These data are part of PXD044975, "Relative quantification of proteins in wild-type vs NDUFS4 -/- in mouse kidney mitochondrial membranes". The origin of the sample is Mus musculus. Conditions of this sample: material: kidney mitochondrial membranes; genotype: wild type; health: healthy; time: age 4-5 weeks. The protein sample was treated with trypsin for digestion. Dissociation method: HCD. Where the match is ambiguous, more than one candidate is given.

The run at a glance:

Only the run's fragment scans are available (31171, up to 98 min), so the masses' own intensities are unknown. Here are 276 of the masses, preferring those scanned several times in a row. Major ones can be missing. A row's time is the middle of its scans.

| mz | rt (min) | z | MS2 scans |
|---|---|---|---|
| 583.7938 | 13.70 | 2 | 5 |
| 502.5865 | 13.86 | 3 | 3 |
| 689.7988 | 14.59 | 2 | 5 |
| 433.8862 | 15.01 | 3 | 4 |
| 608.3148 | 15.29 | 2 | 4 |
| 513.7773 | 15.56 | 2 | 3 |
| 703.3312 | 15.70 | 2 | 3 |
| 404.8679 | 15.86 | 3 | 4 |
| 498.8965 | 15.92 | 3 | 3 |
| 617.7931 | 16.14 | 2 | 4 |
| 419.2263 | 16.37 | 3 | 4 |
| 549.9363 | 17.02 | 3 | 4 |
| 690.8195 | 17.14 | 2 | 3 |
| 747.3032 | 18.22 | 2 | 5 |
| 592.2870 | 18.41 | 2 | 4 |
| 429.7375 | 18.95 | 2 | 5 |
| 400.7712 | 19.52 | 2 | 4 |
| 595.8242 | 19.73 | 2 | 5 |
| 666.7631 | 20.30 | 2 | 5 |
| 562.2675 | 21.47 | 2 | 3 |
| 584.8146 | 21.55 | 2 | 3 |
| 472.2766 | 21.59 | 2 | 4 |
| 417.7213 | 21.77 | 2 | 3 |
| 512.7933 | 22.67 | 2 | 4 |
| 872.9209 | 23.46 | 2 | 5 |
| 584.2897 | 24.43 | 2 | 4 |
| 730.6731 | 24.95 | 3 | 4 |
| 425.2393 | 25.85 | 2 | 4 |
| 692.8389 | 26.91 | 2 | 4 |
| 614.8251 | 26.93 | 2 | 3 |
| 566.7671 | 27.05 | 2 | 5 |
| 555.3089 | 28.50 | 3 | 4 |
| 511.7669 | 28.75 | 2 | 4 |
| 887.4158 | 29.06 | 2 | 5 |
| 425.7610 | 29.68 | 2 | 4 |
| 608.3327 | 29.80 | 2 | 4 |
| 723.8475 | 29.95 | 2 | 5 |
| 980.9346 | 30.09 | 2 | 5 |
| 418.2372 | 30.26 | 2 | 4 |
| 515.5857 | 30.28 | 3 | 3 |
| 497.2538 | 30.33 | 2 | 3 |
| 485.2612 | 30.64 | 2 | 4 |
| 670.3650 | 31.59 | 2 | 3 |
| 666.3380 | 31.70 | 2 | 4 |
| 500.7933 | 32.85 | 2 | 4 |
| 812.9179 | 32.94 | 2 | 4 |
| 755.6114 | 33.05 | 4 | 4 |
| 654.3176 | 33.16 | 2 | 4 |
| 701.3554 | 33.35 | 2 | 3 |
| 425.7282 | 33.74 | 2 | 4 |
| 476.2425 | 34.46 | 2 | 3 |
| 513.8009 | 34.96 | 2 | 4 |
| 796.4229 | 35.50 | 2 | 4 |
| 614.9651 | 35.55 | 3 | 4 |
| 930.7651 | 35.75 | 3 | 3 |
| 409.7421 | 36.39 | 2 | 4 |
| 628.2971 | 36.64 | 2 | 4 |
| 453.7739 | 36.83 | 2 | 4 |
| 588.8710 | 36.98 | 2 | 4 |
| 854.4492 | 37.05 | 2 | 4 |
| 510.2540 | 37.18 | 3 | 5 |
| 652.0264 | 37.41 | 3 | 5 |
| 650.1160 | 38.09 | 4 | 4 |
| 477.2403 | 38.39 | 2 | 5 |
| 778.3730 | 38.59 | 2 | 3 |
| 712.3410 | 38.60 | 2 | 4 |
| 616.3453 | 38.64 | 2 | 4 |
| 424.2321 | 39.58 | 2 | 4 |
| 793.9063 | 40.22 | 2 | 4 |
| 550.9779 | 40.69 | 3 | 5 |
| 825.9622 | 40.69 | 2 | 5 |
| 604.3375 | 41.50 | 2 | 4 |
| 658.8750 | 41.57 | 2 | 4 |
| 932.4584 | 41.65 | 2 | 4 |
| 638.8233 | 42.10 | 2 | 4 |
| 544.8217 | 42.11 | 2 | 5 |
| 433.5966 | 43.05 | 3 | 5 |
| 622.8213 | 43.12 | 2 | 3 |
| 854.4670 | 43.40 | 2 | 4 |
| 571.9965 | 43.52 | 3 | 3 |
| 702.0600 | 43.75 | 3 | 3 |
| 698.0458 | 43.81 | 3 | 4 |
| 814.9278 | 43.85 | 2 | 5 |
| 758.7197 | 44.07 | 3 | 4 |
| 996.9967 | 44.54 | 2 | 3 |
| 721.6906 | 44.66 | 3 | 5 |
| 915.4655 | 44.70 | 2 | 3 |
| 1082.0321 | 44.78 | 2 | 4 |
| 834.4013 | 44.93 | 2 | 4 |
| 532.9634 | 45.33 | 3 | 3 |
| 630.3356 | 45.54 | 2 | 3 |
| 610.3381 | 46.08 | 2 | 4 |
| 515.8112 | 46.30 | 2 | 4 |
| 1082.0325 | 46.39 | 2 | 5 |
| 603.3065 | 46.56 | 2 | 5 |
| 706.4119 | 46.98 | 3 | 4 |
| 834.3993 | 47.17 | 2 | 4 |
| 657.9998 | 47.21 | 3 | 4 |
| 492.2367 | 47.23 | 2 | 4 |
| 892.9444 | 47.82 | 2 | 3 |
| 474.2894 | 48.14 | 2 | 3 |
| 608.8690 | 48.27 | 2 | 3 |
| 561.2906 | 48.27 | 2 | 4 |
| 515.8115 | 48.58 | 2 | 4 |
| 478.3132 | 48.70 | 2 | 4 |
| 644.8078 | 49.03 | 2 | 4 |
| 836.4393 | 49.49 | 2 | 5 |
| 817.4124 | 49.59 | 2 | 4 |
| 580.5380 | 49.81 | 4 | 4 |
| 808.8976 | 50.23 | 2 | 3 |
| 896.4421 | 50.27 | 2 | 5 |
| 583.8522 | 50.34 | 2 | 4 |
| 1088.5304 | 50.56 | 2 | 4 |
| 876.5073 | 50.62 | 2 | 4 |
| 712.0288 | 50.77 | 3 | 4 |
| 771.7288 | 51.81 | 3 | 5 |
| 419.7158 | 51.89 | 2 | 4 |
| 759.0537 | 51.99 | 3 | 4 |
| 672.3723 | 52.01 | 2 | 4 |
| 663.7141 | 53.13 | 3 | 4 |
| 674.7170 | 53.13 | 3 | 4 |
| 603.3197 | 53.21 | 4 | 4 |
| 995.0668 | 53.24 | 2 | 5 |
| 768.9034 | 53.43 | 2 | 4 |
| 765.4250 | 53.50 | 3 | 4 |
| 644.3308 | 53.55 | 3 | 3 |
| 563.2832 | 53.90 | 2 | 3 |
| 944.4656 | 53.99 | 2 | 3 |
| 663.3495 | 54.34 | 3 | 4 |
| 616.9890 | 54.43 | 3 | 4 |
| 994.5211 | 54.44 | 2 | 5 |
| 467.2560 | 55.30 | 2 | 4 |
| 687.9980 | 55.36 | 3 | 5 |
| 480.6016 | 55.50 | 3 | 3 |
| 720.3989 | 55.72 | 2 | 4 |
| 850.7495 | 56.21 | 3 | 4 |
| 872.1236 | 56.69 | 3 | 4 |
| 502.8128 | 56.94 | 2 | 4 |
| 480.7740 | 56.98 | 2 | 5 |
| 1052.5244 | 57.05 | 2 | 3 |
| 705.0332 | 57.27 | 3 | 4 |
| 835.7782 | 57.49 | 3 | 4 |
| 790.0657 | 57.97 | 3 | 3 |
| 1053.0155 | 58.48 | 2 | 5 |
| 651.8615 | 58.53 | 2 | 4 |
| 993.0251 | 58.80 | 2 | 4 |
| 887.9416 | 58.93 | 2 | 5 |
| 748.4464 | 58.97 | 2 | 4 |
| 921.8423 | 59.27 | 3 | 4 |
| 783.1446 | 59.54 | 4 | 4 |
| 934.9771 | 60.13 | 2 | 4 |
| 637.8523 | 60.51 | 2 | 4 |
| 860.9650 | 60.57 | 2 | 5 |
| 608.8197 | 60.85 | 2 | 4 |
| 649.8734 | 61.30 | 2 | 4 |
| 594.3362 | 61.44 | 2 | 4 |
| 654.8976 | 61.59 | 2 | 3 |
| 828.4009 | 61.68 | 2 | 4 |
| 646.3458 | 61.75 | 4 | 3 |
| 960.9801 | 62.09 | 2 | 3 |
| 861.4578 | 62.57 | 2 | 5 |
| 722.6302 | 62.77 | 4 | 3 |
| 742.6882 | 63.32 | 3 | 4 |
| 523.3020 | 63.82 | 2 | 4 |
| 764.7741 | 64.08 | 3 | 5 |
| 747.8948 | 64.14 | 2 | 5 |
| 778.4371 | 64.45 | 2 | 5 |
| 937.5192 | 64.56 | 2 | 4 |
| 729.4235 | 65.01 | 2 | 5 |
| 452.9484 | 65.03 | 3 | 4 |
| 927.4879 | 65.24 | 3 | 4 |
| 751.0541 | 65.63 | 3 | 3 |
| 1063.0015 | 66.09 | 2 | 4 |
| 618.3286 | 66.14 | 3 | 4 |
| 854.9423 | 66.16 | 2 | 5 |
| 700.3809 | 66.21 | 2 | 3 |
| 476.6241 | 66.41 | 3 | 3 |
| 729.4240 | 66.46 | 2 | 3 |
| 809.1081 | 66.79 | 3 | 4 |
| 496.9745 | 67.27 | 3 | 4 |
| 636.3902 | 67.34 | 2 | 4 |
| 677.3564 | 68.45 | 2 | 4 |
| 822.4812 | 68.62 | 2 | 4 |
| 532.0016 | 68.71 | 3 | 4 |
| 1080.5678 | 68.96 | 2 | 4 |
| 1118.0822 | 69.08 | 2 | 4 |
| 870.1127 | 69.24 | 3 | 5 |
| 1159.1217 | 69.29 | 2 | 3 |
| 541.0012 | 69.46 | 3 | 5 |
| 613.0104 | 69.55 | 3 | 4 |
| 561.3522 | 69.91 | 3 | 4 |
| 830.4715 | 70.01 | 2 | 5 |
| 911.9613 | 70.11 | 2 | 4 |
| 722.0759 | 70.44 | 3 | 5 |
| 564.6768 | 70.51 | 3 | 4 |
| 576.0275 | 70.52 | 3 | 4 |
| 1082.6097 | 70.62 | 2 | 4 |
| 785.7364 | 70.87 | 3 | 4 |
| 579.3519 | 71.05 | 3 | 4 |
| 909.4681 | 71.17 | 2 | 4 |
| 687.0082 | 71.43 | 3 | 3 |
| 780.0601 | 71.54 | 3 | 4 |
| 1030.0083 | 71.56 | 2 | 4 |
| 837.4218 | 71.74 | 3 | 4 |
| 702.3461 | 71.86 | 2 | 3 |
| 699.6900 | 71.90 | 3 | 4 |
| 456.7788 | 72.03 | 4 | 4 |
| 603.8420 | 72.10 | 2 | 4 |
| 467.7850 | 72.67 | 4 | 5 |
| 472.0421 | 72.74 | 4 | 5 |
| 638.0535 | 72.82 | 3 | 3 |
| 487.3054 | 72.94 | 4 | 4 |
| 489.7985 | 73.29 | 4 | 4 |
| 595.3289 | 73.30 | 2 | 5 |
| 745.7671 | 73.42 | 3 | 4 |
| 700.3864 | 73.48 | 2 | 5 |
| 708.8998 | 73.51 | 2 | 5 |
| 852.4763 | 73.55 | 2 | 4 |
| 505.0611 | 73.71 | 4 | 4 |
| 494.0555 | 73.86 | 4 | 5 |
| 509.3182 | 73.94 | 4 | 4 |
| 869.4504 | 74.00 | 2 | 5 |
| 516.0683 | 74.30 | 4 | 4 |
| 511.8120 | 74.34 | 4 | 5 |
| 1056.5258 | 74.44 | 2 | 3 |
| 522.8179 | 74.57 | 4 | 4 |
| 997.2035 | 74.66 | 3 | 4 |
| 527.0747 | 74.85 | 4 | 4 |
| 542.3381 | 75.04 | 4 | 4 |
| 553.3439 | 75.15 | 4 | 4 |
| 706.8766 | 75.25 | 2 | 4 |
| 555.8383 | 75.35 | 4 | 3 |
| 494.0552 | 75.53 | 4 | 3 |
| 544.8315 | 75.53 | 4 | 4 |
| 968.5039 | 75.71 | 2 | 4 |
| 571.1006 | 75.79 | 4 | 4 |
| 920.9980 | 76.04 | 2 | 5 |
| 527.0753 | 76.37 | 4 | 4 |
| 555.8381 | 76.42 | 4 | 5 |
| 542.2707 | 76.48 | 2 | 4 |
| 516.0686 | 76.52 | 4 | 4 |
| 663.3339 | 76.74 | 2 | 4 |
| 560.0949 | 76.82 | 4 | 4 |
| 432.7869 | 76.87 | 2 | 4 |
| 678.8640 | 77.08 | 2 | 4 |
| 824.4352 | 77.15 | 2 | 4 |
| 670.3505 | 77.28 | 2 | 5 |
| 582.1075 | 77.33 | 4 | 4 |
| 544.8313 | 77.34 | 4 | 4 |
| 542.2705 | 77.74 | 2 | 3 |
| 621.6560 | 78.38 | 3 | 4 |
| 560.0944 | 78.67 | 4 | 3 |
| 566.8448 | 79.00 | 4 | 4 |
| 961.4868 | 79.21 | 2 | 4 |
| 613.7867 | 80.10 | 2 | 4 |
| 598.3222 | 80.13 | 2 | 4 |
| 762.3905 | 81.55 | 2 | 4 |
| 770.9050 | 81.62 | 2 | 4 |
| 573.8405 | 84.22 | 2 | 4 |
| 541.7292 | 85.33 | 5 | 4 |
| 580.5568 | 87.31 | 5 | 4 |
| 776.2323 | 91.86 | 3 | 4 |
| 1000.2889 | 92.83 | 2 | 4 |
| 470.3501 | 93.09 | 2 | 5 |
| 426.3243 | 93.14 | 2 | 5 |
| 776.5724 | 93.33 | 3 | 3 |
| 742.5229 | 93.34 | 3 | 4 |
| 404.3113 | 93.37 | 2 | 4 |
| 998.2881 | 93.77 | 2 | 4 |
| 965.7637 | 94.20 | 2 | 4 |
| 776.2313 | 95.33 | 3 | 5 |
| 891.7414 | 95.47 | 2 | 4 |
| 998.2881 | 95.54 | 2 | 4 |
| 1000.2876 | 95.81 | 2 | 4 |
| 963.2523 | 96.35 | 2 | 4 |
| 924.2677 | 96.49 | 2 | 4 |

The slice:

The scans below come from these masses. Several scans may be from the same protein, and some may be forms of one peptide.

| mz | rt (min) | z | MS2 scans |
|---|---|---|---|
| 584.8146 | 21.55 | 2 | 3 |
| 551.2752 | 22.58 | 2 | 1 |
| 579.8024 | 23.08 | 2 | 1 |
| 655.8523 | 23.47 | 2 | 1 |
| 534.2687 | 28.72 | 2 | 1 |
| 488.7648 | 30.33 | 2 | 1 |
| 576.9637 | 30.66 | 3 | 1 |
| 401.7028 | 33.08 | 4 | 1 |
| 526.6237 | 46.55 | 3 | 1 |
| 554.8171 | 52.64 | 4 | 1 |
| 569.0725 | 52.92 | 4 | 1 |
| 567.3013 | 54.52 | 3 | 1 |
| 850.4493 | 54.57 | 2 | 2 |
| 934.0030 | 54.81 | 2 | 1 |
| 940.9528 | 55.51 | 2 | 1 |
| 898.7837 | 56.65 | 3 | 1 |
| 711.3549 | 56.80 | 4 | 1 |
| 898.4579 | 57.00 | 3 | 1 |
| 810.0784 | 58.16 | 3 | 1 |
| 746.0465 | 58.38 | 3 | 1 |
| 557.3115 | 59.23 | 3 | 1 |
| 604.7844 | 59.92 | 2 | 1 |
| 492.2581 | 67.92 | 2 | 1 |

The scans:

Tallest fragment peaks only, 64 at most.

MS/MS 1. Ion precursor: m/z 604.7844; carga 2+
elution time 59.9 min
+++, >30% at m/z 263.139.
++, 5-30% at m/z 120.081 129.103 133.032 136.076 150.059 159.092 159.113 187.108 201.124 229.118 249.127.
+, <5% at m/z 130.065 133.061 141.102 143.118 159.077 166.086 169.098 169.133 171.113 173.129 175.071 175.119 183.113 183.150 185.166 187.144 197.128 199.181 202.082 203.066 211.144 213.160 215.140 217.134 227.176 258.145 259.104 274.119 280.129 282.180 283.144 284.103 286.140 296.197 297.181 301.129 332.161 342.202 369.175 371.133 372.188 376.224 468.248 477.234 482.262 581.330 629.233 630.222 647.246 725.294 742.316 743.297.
Best candidate: DSWNSGIISVM (prob. 75%)
Protein: MICOS complex subunit MIC13 (Micos13, Q8R404), if the peptide is right
Identified fragments: 150.059: y1, 159.092: immonium W, 175.071: a2, 203.066: b2, 249.127: y2, 371.133: b3-H2O, 629.233: b6-H2O, 630.222: b6-NH3, 647.246: b6, 742.316: b7-H2O, 743.297: b7-NH3

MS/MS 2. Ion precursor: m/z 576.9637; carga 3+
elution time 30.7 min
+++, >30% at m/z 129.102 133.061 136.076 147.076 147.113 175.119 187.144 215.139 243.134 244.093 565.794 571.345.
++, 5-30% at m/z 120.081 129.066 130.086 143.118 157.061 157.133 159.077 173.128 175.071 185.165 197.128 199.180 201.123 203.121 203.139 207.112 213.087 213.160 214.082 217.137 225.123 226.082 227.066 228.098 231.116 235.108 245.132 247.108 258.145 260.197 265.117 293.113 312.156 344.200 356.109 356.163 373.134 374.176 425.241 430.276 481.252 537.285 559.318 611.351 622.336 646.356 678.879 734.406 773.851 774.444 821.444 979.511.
Best candidate: DQELLGPSDKSEAALR (prob. 99%)
Protein: MICOS complex subunit MIC13 (Micos13, Q8R404)
Identified fragments: 175.119: y1, 226.082: b2-H2O, 227.066: b2-NH3, 244.093: b2, 356.109: b3-NH3, 373.134: b3, 430.276: y4, 537.285: y10++, 559.318: y5, 565.794: y11++, 622.336: y12++, 646.356: y6, 678.879: y13++, 734.406: y14-H2O++, 774.444: y7

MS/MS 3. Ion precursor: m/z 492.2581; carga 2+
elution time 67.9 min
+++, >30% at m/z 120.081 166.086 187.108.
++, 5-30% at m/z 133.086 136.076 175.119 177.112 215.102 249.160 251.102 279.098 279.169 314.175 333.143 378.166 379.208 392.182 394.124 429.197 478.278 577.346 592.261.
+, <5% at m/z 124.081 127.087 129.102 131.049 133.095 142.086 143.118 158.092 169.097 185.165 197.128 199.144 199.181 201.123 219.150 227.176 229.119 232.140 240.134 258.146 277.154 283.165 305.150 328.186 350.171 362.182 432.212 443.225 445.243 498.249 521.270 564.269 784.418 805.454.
Best candidate: DVVDYIIF (prob. 99%)
Protein: Trifunctional enzyme subunit beta, mitochondrial (Hadhb, Q99JY0)
Identified fragments: 120.081: immonium F, 136.076: immonium Y, 166.086: y1, 187.108: a2, 199.144: int(VV), 199.181: int(II-CO), 215.102: b2, 227.176: int(II), 249.160: int(YI-CO), 251.102: int(DY-CO), 277.154: int(YI), 279.098: int(DY), 279.169: y2, 378.166: int(VDY), 392.182: int(DYI), 429.197: b4, 564.269: a5, 592.261: b5

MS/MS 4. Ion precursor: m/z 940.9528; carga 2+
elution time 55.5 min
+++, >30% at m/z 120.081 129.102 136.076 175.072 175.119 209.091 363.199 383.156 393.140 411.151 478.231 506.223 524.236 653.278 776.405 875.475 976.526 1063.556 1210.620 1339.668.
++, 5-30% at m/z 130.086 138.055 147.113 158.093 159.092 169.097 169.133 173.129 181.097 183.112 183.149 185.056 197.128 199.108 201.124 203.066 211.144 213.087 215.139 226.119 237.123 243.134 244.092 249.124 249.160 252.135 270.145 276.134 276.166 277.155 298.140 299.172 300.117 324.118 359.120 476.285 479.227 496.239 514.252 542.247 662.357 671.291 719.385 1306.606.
Best candidate: EPDSLEFSTVGGWISTR (prob. 99%)
Protein: Alkyldihydroxyacetonephosphate synthase, peroxisomal (Agps, Q8C0I1)
Identified fragments: 120.081: immonium F, 158.093: y1-NH3, 159.092: immonium W, 173.129: int(SL-CO), 175.072: int(DS-CO), 175.119: y1, 183.112: int(SL-H2O), 185.056: int(DS-H2O), 199.108: a2, 201.124: int(SL), 203.066: int(DS), 209.091: b2-H2O, 213.087: int(PD), 215.139: int(LE-CO), 243.134: int(LE), 276.166: y2, 300.117: int(PDS), 324.118: b3-H2O, 363.199: y3, 411.151: b4-H2O, 476.285: y4, 514.252: a5, 524.236: b5-H2O, 542.247: b5, 653.278: b6-H2O, 662.357: y5, 671.291: b6, 719.385: y6, 776.405: y7, 875.475: y8, 976.526: y9, 1063.556: y10, 1210.620: y11, 1339.668: y12

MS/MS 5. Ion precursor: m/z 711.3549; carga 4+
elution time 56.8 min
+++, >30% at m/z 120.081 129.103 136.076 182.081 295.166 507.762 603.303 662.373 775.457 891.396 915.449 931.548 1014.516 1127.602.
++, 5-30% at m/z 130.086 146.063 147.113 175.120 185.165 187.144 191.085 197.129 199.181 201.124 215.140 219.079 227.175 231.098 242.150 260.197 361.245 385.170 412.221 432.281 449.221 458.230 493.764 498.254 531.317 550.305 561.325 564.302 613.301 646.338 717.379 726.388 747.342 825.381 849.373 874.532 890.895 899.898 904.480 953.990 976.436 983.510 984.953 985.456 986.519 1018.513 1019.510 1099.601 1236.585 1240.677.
Best candidate: MSTGPDIHHFIMGSEGTLGVITEATIK (prob. 90%)
Protein: Alkyldihydroxyacetonephosphate synthase, peroxisomal (Agps, Q8C0I1)
Identified fragments: 120.081: immonium F, 129.103: y1-H2O, 130.086: y1-NH3, 147.113: y1, 191.085: a2, 219.079: b2, 260.197: y2, 361.245: y3, 432.281: y4, 449.221: int(FIMG), 561.325: y5, 662.373: y6, 747.342: b14-H2O++, 775.457: y7, 849.373: b16++, 874.532: y8, 890.895: b17-H2O++, 891.396: b17-H2O++ M+1, 899.898: b17++, 931.548: y9, 976.436: b9, 984.953: b19++, 985.456: b19++ M+1, 1127.602: y21++, 1236.585: b11

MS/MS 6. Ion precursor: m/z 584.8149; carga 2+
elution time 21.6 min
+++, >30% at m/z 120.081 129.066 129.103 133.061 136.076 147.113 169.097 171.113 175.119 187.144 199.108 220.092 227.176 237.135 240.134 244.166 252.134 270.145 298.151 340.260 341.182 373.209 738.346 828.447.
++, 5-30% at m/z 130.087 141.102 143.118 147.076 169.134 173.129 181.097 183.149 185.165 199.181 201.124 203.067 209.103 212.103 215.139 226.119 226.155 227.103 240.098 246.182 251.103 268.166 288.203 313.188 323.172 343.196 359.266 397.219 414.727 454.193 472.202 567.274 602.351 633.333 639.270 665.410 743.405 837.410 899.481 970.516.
Best candidate: TPAAPESGTIPK (prob. 99%)
Protein: Alkyldihydroxyacetonephosphate synthase, peroxisomal (Agps, Q8C0I1)
Identified fragments: 129.103: y1-H2O, 130.087: y1-NH3, 147.113: y1, 171.113: a2, 181.097: b2-H2O, 199.108: b2, 226.155: y2-H2O, 240.134: int(PAA), 244.166: y2, 252.134: b3-H2O, 270.145: b3, 313.188: a4, 323.172: b4-H2O, 341.182: b4, 414.727: y8++, 472.202: int(PESGT), 567.274: b6, 602.351: y6, 828.447: y8, 899.481: y9, 970.516: y10

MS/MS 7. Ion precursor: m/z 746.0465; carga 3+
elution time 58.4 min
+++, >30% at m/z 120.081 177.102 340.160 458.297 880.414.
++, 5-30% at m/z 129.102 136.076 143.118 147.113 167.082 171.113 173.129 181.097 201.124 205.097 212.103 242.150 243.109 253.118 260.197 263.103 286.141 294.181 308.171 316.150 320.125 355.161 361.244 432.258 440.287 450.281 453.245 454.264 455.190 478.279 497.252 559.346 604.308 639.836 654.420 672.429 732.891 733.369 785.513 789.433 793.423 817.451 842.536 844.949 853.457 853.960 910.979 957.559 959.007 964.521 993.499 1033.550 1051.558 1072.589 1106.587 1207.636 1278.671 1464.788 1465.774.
Best candidate: GFDPNQISVATLLFEGDREK (prob. 99%)
Protein: Alkyldihydroxyacetonephosphate synthase, peroxisomal (Agps, Q8C0I1)
Identified fragments: 120.081: immonium F, 129.102: y1-H2O, 143.118: int(VA-CO), 147.113: y1, 171.113: int(VA), 173.129: int(IS-CO), 177.102: a2, 201.124: int(IS), 205.097: b2, 212.103: int(PN), 242.150: int(QI), 243.109: int(NQ), 263.103: int(FD), 320.125: b3, 340.160: int(PNQ), 432.258: y3, 453.245: int(PNQI), 455.190: int(DPNQ), 497.252: y8++, 604.308: y5, 639.836: y11++, 732.891: y13++, 789.433: y14++, 844.949: y15-NH3++, 853.457: y15++, 853.960: y15++ M+1, 880.414: y7, 959.007: y17++, 993.499: y8, 1106.587: y9, 1207.636: y10, 1278.671: y11, 1464.788: y13

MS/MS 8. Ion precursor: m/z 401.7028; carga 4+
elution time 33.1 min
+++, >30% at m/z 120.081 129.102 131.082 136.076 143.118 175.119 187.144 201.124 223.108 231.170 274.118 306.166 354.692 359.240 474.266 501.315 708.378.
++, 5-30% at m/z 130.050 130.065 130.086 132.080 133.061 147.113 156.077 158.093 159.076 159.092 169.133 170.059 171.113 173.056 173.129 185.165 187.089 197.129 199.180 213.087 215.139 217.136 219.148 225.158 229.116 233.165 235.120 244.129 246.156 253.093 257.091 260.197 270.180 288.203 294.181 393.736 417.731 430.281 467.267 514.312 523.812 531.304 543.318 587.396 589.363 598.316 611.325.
Best candidate: GTSYKDLMPHDLAR (prob. 99%)
Protein: Trifunctional enzyme subunit beta, mitochondrial (Hadhb, Q99JY0)
Identified fragments: 131.082: a2, 136.076: immonium Y, 158.093: y1-NH3, 159.076: b2, 175.119: y1, 246.156: y2, 306.166: y5++, 354.692: y6++, 359.240: y3, 474.266: y4, 598.316: y10++, 611.325: y5, 708.378: y6

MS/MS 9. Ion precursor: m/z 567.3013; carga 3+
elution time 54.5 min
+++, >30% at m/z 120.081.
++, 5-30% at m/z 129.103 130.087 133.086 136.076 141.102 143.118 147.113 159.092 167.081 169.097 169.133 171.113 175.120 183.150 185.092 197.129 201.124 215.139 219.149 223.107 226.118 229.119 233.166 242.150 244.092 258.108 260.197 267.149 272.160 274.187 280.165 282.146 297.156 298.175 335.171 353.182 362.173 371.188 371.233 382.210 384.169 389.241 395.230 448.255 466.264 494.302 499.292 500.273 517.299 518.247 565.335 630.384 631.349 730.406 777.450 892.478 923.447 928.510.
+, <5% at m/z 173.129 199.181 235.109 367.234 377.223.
Best candidate: APPSIVNEDFLQELK (prob. 99%)
Protein: Alkyldihydroxyacetonephosphate synthase, peroxisomal (Agps, Q8C0I1)
Identified fragments: 120.081: immonium F, 129.103: y1-H2O, 130.087: y1-NH3, 141.102: a2, 147.113: y1, 167.081: int(PS-H2O), 169.097: b2, 173.129: int(SI-CO), 185.092: int(PS), 201.124: int(SI), 242.150: int(LQ), 244.092: int(NE), 258.108: int(QE), 260.197: y2, 280.165: int(PSI-H2O), 282.146: int(PPS), 298.175: int(PSI), 335.171: b4-H2O, 353.182: b4, 371.233: y3-H2O, 389.241: y3, 395.230: int(PPSI), 448.255: b5-H2O, 466.264: b5, 499.292: y4-H2O, 500.273: y4-NH3, 517.299: y4, 565.335: b6, 630.384: y5, 777.450: y6, 892.478: y7, 923.447: b9

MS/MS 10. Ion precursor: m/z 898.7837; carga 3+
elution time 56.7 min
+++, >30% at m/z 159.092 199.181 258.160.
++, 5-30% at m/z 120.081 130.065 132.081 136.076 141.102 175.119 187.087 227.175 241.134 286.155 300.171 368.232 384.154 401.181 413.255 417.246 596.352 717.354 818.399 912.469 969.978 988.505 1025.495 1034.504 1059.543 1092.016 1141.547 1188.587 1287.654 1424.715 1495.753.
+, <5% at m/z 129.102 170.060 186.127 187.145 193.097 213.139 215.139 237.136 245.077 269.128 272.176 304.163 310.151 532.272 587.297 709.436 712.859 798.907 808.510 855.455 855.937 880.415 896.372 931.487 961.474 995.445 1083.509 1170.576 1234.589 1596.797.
Best candidate: ILWVDEN[Deamidated]NLTAHVEAGITGQDLER (prob. 90%); or ILWVDENN[Deamidated]LTAHVEAGITGQDLER (prob. 5%)
Protein: Alkyldihydroxyacetonephosphate synthase, peroxisomal (Agps, Q8C0I1)
Identified fragments (top candidate): 159.092: immonium W, 175.119: y1, 187.145: int(LT-CO), 199.181: a2, 215.139: int(LT), 227.175: b2, 237.136: int(HV), 245.077: int(DE), 258.160: int(WV-CO), 272.176: int(LW-CO), 286.155: int(WV), 300.171: int(LW), 304.163: y2, 310.151: int(TAH), 401.181: int(WVD), 413.255: b3, 417.246: y3, 532.272: y4, 712.859: y13++, 717.354: y6, 798.907: y15++, 818.399: y7, 912.469: y17++, 931.487: y8, 961.474: y18-NH3++, 969.978: y18++, 988.505: y9, 1025.495: y19-H2O++, 1034.504: y19++, 1059.543: y10, 1083.509: y20-NH3++, 1092.016: y20++, 1141.547: y21++, 1170.576: y11-H2O, 1188.587: y11, 1234.589: y22++, 1287.654: y12, 1424.715: y13, 1495.753: y14, 1596.797: y15

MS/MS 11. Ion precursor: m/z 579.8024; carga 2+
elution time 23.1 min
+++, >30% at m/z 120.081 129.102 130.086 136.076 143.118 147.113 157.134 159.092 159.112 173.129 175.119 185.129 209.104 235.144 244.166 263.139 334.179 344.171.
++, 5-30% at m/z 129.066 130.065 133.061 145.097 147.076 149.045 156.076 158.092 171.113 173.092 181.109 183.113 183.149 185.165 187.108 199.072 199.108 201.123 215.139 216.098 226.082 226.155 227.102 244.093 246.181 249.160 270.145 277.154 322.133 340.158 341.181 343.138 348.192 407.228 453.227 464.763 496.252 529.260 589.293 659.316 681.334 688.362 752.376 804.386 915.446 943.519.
Best candidate: HAMIVEAYPK (prob. 99%)
Protein: Trifunctional enzyme subunit beta, mitochondrial (Hadhb, Q99JY0)
Identified fragments: 129.102: y1-H2O, 130.086: y1-NH3, 136.076: immonium Y, 147.113: y1, 181.109: a2, 209.104: b2, 226.155: y2-H2O, 244.166: y2, 322.133: b3-H2O, 407.228: y3, 453.227: b4, 589.293: y5-H2O, 681.334: b6, 688.362: y6-H2O, 752.376: b7, 915.446: b8

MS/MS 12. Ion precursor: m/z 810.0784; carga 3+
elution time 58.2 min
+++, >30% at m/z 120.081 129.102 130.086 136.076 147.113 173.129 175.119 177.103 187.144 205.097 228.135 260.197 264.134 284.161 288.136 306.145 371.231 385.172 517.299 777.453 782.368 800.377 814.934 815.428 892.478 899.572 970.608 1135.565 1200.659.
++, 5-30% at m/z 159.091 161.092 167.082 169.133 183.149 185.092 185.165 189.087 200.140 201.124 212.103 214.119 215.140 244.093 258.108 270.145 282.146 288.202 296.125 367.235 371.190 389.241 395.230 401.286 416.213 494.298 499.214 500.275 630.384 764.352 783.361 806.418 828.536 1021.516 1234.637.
Relative to scan 9, the neutral mass is about 728.33 Da heavier. Recurring here: that scan's y1, y2, y3, y4, y5, y6 and y7.
Best candidate: TSINPSEAPPSIVNEDFLQELK (prob. 99%)
Protein: Alkyldihydroxyacetonephosphate synthase, peroxisomal (Agps, Q8C0I1)
Identified fragments: 120.081: immonium F, 129.102: y1-H2O, 130.086: y1-NH3, 147.113: y1, 161.092: a2, 167.082: int(PS-H2O), 173.129: int(SI-CO), 185.092: int(PS), 189.087: b2, 200.140: int(IN-CO), 201.124: int(SI), 212.103: int(NP), 214.119: int(VN), 228.135: int(IN), 244.093: int(NE), 258.108: int(QE), 260.197: y2, 264.134: int(PPS-H2O), 282.146: int(PPS), 284.161: b3-H2O, 371.190: int(LQE), 371.231: y3-H2O, 385.172: int(PSEA), 389.241: y3, 395.230: int(PPSI), 416.213: b4, 494.298: int(PPSIV), 500.275: y4-NH3, 517.299: y4, 630.384: y5, 777.453: y6, 782.368: b8-H2O, 783.361: b8-NH3, 800.377: b8, 806.418: y14-NH3++, 814.934: y14++, 815.428: y14++ M+1, 892.478: y7, 1021.516: y8, 1135.565: y9, 1234.637: y10

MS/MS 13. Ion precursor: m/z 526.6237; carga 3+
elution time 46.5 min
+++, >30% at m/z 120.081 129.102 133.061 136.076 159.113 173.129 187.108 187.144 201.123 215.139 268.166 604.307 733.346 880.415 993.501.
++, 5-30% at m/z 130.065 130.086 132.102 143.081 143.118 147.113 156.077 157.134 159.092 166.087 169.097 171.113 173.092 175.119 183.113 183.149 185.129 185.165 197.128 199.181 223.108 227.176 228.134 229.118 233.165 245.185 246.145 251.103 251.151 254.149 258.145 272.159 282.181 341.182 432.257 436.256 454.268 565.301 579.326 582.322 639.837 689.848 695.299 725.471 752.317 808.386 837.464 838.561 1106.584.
Against scan 7, the neutral mass is about 658.27 Da lighter. The peaks in common include that scan's y1, y3, y5, y7, y8, y9 and y11++.
Best candidate: ISVATLLFEGDREK (prob. 99%)
Protein: Alkyldihydroxyacetonephosphate synthase, peroxisomal (Agps, Q8C0I1)
Identified fragments: 120.081: immonium F, 129.102: y1-H2O, 130.086: y1-NH3, 147.113: y1, 173.129: a2, 183.113: b2-H2O, 201.123: b2, 254.149: int(VAT-H2O), 258.145: y2-H2O, 272.159: int(VAT), 282.181: b3-H2O, 432.257: y3, 454.268: b5-H2O, 604.307: y5, 639.837: y11++, 733.346: y6, 880.415: y7, 993.501: y8, 1106.584: y9

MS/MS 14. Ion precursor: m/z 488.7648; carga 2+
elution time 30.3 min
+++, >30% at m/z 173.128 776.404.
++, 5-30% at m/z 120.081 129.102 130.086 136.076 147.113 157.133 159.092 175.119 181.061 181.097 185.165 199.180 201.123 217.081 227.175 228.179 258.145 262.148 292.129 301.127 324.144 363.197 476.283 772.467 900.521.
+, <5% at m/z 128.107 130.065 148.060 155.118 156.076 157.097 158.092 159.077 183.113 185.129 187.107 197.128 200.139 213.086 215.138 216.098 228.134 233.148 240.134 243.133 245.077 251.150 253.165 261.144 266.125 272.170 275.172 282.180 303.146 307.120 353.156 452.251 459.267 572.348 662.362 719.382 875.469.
Against scan 4, this peptide measures about 904.38 Da lighter. Shared peaks include scan 4's y1, y3, y4, y5, y6, y7 and y8.
Best candidate: TVGGWISTR (prob. 99%)
Protein: Alkyldihydroxyacetonephosphate synthase, peroxisomal (Agps, Q8C0I1)
Identified fragments: 129.102: int(VG-CO), 157.097: int(VG), 158.092: y1-NH3, 159.092: immonium W, 173.128: a2, 175.119: y1, 183.113: b2-H2O, 201.123: b2, 240.134: b3-H2O, 258.145: b3, 301.127: int(GGW), 363.197: y3, 476.283: y4, 662.362: y5, 719.382: y6, 776.404: y7, 875.469: y8

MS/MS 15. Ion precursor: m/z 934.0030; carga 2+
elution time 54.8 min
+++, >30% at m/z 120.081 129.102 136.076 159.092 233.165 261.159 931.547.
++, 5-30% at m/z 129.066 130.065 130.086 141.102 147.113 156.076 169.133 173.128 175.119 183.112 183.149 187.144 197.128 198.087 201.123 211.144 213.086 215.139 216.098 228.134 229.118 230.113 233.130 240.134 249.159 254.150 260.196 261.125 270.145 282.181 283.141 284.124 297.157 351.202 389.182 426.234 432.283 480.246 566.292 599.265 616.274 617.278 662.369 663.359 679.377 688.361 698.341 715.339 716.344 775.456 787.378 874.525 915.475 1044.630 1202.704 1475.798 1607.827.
Relative to scan 5, the neutral mass is about 975.40 Da lighter. Shared peaks include that scan's y1, y2, y4, y6, y7, y8 and y9.
Best candidate: FIMGSEGTLGVITEATIK (prob. 90%)
Protein: Alkyldihydroxyacetonephosphate synthase, peroxisomal (Agps, Q8C0I1)
Identified fragments: 120.081: immonium F, 129.102: y1-H2O, 130.086: y1-NH3, 147.113: y1, 187.144: int(TL-CO), 197.128: int(TL-H2O), 215.139: int(TL), 233.165: a2, 260.196: y2, 261.159: b2, 432.283: y4, 662.369: y6, 775.456: y7, 874.525: y8, 931.547: y9, 1044.630: y10, 1202.704: y12, 1475.798: y15

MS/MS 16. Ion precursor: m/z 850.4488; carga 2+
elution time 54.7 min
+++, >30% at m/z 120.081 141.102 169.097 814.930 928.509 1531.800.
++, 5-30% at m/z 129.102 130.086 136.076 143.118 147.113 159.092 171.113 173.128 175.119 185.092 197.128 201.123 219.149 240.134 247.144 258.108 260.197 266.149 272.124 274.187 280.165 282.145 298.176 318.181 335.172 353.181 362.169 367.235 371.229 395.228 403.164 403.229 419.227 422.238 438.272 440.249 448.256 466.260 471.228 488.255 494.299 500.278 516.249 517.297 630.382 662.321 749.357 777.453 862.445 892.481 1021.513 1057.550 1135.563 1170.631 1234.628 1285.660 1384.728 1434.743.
Same neutral mass as scan 9, at another charge and at about the same time. Recurring here: scan 9's b2, b4, y1, y2, y4, y5, y6 and y7.
Best candidate: APPSIVNEDFLQELK (prob. 99%)
Protein: Alkyldihydroxyacetonephosphate synthase, peroxisomal (Agps, Q8C0I1)
Identified fragments: 120.081: immonium F, 129.102: y1-H2O, 130.086: y1-NH3, 141.102: a2, 147.113: y1, 169.097: b2, 173.128: int(SI-CO), 185.092: int(PS), 201.123: int(SI), 258.108: int(QE), 260.197: y2, 266.149: b3, 280.165: int(PSI-H2O), 282.145: int(PPS), 298.176: int(PSI), 335.172: b4-H2O, 353.181: b4, 371.229: y3-H2O, 395.228: int(PPSI), 448.256: b5-H2O, 494.299: int(PPSIV), 517.297: y4, 630.382: y5, 777.453: y6, 814.930: y14++, 892.481: y7, 1021.513: y8, 1135.563: y9, 1234.628: y10, 1434.743: y12, 1531.800: y13

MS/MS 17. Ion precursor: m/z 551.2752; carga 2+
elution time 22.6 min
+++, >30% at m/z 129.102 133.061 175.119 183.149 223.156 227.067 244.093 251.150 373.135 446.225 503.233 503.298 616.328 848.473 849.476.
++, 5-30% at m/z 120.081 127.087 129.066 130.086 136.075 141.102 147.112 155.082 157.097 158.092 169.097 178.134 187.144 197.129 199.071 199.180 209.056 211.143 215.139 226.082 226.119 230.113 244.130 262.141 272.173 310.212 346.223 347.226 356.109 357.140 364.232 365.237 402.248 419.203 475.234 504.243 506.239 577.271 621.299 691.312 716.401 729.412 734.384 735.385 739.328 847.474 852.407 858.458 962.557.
Compared with scan 2, the neutral mass is about 627.33 Da lighter. Shared peaks include scan 2's b2 and b3. Shifted by that mass: that scan's y7 to 147.112 (y1 here).
Best candidate: DQELLGPSDK (prob. 99%)
Protein: MICOS complex subunit MIC13 (Micos13, Q8R404)
Identified fragments: 129.102: y1-H2O, 130.086: y1-NH3, 147.112: y1, 226.082: b2-H2O, 227.067: b2-NH3, 244.093: b2, 244.130: y2-H2O, 262.141: y2, 356.109: b3-NH3, 357.140: int(GPSD), 373.135: b3, 446.225: y4, 616.328: y6, 729.412: y7, 858.458: y8

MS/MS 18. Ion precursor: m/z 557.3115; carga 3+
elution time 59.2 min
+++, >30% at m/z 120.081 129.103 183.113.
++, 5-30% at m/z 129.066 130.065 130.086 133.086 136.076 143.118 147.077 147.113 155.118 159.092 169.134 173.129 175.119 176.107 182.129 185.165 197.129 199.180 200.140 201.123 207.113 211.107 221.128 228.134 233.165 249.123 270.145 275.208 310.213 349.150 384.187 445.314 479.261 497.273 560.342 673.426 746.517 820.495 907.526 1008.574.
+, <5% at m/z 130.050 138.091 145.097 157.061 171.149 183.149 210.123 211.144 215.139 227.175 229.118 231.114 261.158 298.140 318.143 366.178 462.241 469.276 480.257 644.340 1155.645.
Best candidate: QVSSIFTSFLDGLKK (prob. 99%)
Protein: Alkyldihydroxyacetonephosphate synthase, peroxisomal (Agps, Q8C0I1)
Identified fragments: 120.081: immonium F, 129.103: y1-H2O, 130.086: y1-NH3, 147.113: y1, 173.129: int(SI-CO), 183.113: int(SI-H2O), 200.140: a2, 201.123: int(SI), 210.123: b2-H2O, 211.107: b2-NH3, 221.128: int(FT-CO), 228.134: b2, 229.118: int(LD), 231.114: int(FT-H2O), 233.165: int(IF-CO), 249.123: int(FT), 261.158: int(IF), 275.208: y2, 298.140: b3-NH3, 384.187: b4-H2O, 445.314: y4, 497.273: b5-H2O, 560.342: y5, 644.340: b6-H2O, 673.426: y6, 820.495: y7, 907.526: y8, 1008.574: y9, 1155.645: y10

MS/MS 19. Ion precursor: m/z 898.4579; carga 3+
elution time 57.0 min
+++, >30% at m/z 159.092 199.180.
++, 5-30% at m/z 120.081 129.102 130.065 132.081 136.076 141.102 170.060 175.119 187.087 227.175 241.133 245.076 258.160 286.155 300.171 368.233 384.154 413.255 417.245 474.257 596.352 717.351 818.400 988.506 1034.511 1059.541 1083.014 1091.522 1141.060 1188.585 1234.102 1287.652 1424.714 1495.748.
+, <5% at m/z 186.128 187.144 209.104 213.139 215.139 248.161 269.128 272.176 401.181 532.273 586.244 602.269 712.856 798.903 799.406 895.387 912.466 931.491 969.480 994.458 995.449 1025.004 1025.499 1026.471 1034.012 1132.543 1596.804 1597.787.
Relative to scan 10, this peptide measures about 0.98 Da lighter. Shared peaks include scan 10's y11, y12, y13, y13++, y14, y15, y15++ and y17++. Shifted by that mass, divided by the ion's charge: that scan's y18++ to 969.480, y19++ to 1034.012, y20++ to 1091.522, y21++ to 1141.060, y22++ to 1234.102.
Best candidate: ILWVDENNLTAHVEAGITGQDLER (prob. 99%)
Protein: Alkyldihydroxyacetonephosphate synthase, peroxisomal (Agps, Q8C0I1)
Identified fragments: 159.092: immonium W, 175.119: y1, 187.144: int(LT-CO), 199.180: a2, 209.104: int(AH), 215.139: int(LT), 227.175: b2, 245.076: int(DE), 258.160: int(WV-CO), 272.176: int(LW-CO), 286.155: int(WV), 300.171: int(LW), 401.181: int(WVD), 413.255: b3, 417.245: y3, 532.273: y4, 712.856: y13++, 717.351: y6, 798.903: y15++, 799.406: y15++ M+1, 818.400: y7, 912.466: y17++, 931.491: y8, 969.480: y18++, 988.506: y9, 1025.004: y19-H2O++, 1025.499: y19-NH3++, 1034.012: y19++, 1034.511: y19++ M+1, 1059.541: y10, 1083.014: y20-NH3++, 1091.522: y20++, 1132.543: y21-NH3++, 1141.060: y21++, 1188.585: y11, 1234.102: y22++, 1287.652: y12, 1424.714: y13, 1495.748: y14, 1596.804: y15

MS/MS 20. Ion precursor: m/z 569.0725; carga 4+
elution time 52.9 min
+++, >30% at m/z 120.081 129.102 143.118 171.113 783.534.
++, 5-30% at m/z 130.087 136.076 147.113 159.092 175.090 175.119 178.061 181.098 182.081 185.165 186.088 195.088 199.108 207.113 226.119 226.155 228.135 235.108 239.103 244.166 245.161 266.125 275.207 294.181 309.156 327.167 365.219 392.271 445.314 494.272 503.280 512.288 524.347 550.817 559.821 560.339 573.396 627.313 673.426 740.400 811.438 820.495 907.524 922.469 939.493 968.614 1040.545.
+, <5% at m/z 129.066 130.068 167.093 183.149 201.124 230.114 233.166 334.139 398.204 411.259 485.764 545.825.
Against scan 18, the neutral mass is about 603.35 Da heavier. Recurring here: that scan's y1, y2, y4, y5, y6, y7 and y8.
Best candidate: GHALKPQVSSIFTSFLDGLKK (prob. 99%)
Protein: Alkyldihydroxyacetonephosphate synthase, peroxisomal (Agps, Q8C0I1)
Identified fragments: 120.081: immonium F, 129.102: y1-H2O, 130.087: y1-NH3, 147.113: y1, 167.093: a2, 195.088: b2, 266.125: b3, 275.207: y2, 445.314: y4, 494.272: b10-H2O++, 503.280: b10++, 550.817: b11-H2O++, 559.821: b11++, 560.339: y5, 673.426: y6, 820.495: y7, 907.524: y8

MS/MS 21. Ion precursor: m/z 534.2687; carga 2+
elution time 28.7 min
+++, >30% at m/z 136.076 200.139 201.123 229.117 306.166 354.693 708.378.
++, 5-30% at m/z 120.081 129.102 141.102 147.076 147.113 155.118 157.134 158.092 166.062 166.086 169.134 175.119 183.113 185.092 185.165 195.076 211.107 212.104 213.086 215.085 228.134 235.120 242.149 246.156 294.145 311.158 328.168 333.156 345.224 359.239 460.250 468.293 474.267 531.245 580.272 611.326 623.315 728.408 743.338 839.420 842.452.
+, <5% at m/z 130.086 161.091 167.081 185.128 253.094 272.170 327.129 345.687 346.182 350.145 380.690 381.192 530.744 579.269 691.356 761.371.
Relative to scan 8, the neutral mass is about 536.26 Da lighter. The peaks in common include that scan's y1, y2, y3, y4, y5, y5++, y6 and y6++.
Best candidate: DLMPHDLAR (prob. 99%)
Protein: Trifunctional enzyme subunit beta, mitochondrial (Hadhb, Q99JY0)
Identified fragments: 157.134: int(LA-CO), 158.092: y1-NH3, 175.119: y1, 185.128: int(LA), 201.123: a2, 211.107: b2-H2O, 229.117: b2, 235.120: int(PH), 246.156: y2, 253.094: int(HD), 306.166: y5++, 345.687: y6-H2O++, 346.182: y6-NH3++, 350.145: int(PHD), 354.693: y6++, 359.239: y3, 474.267: y4, 611.326: y5, 691.356: y6-NH3, 708.378: y6, 839.420: y7

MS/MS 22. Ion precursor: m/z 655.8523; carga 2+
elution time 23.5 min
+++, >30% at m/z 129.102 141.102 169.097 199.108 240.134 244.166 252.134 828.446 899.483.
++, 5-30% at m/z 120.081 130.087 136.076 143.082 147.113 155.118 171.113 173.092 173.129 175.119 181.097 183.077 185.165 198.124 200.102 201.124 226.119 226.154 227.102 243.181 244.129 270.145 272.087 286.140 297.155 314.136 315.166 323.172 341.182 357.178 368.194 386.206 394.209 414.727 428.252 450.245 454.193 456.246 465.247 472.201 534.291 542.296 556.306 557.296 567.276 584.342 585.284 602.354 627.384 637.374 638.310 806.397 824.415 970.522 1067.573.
Compared with scan 6, this peptide measures about 142.07 Da heavier. Shared peaks include scan 6's y1, y2, y6, y8, y8++, y9 and y10. Shifted by that mass: scan 6's b2 to 341.182 (b4 here).
Best candidate: AATPAAPESGTIPK (prob. 99%)
Protein: Alkyldihydroxyacetonephosphate synthase, peroxisomal (Agps, Q8C0I1)
Identified fragments: 129.102: y1-H2O, 130.087: y1-NH3, 143.082: b2, 147.113: y1, 226.119: b3-H2O, 226.154: y2-H2O, 240.134: int(PAA), 244.129: b3, 244.166: y2, 252.134: int(ATP-H2O), 270.145: int(ATP), 314.136: int(PES), 323.172: b4-H2O, 341.182: b4, 394.209: b5-H2O, 414.727: y8++, 450.245: y9++, 465.247: b6-H2O, 472.201: int(PESGT), 534.291: y11++, 584.342: y6-H2O, 585.284: int(PESGTI), 602.354: y6, 828.446: y8, 899.483: y9, 970.522: y10, 1067.573: y11

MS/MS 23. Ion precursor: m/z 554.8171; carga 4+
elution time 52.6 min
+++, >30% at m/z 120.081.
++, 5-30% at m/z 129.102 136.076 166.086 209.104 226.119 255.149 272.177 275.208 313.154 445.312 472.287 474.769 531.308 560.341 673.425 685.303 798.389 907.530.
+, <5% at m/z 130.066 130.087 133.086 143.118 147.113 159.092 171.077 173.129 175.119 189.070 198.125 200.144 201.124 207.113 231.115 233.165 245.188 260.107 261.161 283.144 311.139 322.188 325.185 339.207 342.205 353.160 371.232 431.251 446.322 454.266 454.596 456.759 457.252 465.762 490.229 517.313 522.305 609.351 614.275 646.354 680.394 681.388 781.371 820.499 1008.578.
Against scan 20, the neutral mass is about 57.02 Da lighter. The peaks in common include scan 20's y1, y2, y4, y5, y6, y7 and y8. Moved by the same mass, divided by the ion's charge: scan 20's b3 to 209.104 (b2 here), b10++ to 474.769 (b9++ here), b11++ to 531.308 (b10++ here).
Best candidate: HALKPQVSSIFTSFLDGLKK (prob. 99%)
Protein: Alkyldihydroxyacetonephosphate synthase, peroxisomal (Agps, Q8C0I1)
Identified fragments: 120.081: immonium F, 129.102: y1-H2O, 130.087: y1-NH3, 147.113: y1, 173.129: int(SI-CO), 198.125: int(PQ-CO), 201.124: int(SI), 209.104: b2, 226.119: int(PQ), 233.165: int(IF-CO), 261.161: int(IF), 275.208: y2, 322.188: b3, 325.185: int(PQV), 431.251: b8++, 445.312: y4, 454.266: y8++, 465.762: b9-H2O++, 474.769: b9++, 522.305: b10-H2O++, 531.308: b10++, 560.341: y5, 673.425: y6, 820.499: y7, 907.530: y8, 1008.578: y9

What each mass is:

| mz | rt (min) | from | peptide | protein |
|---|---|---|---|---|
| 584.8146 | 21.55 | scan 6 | TPAAPESGTIPK | Agps |
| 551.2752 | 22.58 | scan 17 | DQELLGPSDK | Micos13 |
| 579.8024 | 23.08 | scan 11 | HAMIVEAYPK | Hadhb |
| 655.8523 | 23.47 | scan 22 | AATPAAPESGTIPK | Agps |
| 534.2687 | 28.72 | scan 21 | DLMPHDLAR | Hadhb |
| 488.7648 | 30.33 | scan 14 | TVGGWISTR | Agps |
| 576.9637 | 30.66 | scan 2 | DQELLGPSDKSEAALR | Micos13 |
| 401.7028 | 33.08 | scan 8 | GTSYKDLMPHDLAR | Hadhb |
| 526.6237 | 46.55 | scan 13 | ISVATLLFEGDREK | Agps |
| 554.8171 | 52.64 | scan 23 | HALKPQVSSIFTSFLDGLKK | Agps |
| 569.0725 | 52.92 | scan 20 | GHALKPQVSSIFTSFLDGLKK | Agps |
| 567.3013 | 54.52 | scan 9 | APPSIVNEDFLQELK | Agps |
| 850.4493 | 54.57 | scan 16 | APPSIVNEDFLQELK | Agps |
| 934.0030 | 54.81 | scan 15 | FIMGSEGTLGVITEATIK | Agps |
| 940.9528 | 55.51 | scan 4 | EPDSLEFSTVGGWISTR | Agps |
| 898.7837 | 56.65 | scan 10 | ILWVDEN[Deamidated]NLTAHVEAGITGQDLER (site uncertain) | Agps |
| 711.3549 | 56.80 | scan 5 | MSTGPDIHHFIMGSEGTLGVITEATIK | Agps |
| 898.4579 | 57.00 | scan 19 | ILWVDENNLTAHVEAGITGQDLER | Agps |
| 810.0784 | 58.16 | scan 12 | TSINPSEAPPSIVNEDFLQELK | Agps |
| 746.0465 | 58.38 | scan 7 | GFDPNQISVATLLFEGDREK | Agps |
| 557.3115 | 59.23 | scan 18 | QVSSIFTSFLDGLKK | Agps |
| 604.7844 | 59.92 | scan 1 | DSWNSGIISVM (uncertain) | Micos13, if the peptide is right |
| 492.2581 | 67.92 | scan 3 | DVVDYIIF | Hadhb |

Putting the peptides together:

- Scans 2 and 17: 2 peptides of MICOS complex subunit MIC13 (Micos13, Q8R404). These scans cover residues 27-42 of its 119 residues. Scan 1 may belong here too.
- Scans 3, 8, 11 and 21: 4 peptides of Trifunctional enzyme subunit beta, mitochondrial (Hadhb, Q99JY0). These scans cover residues 69-82, 97-104 and 466-475 of its 475 residues.
- Scans 4, 5, 6, 7, 9, 10, 12, 13, 14, 15, 16, 18, 19, 20, 22 and 23: 14 peptides of Alkyldihydroxyacetonephosphate synthase, peroxisomal (Agps, Q8C0I1). These scans cover residues 59-72, 135-156, 253-276, 288-304, 341-367, 416-436 and 444-463 of its 645 residues.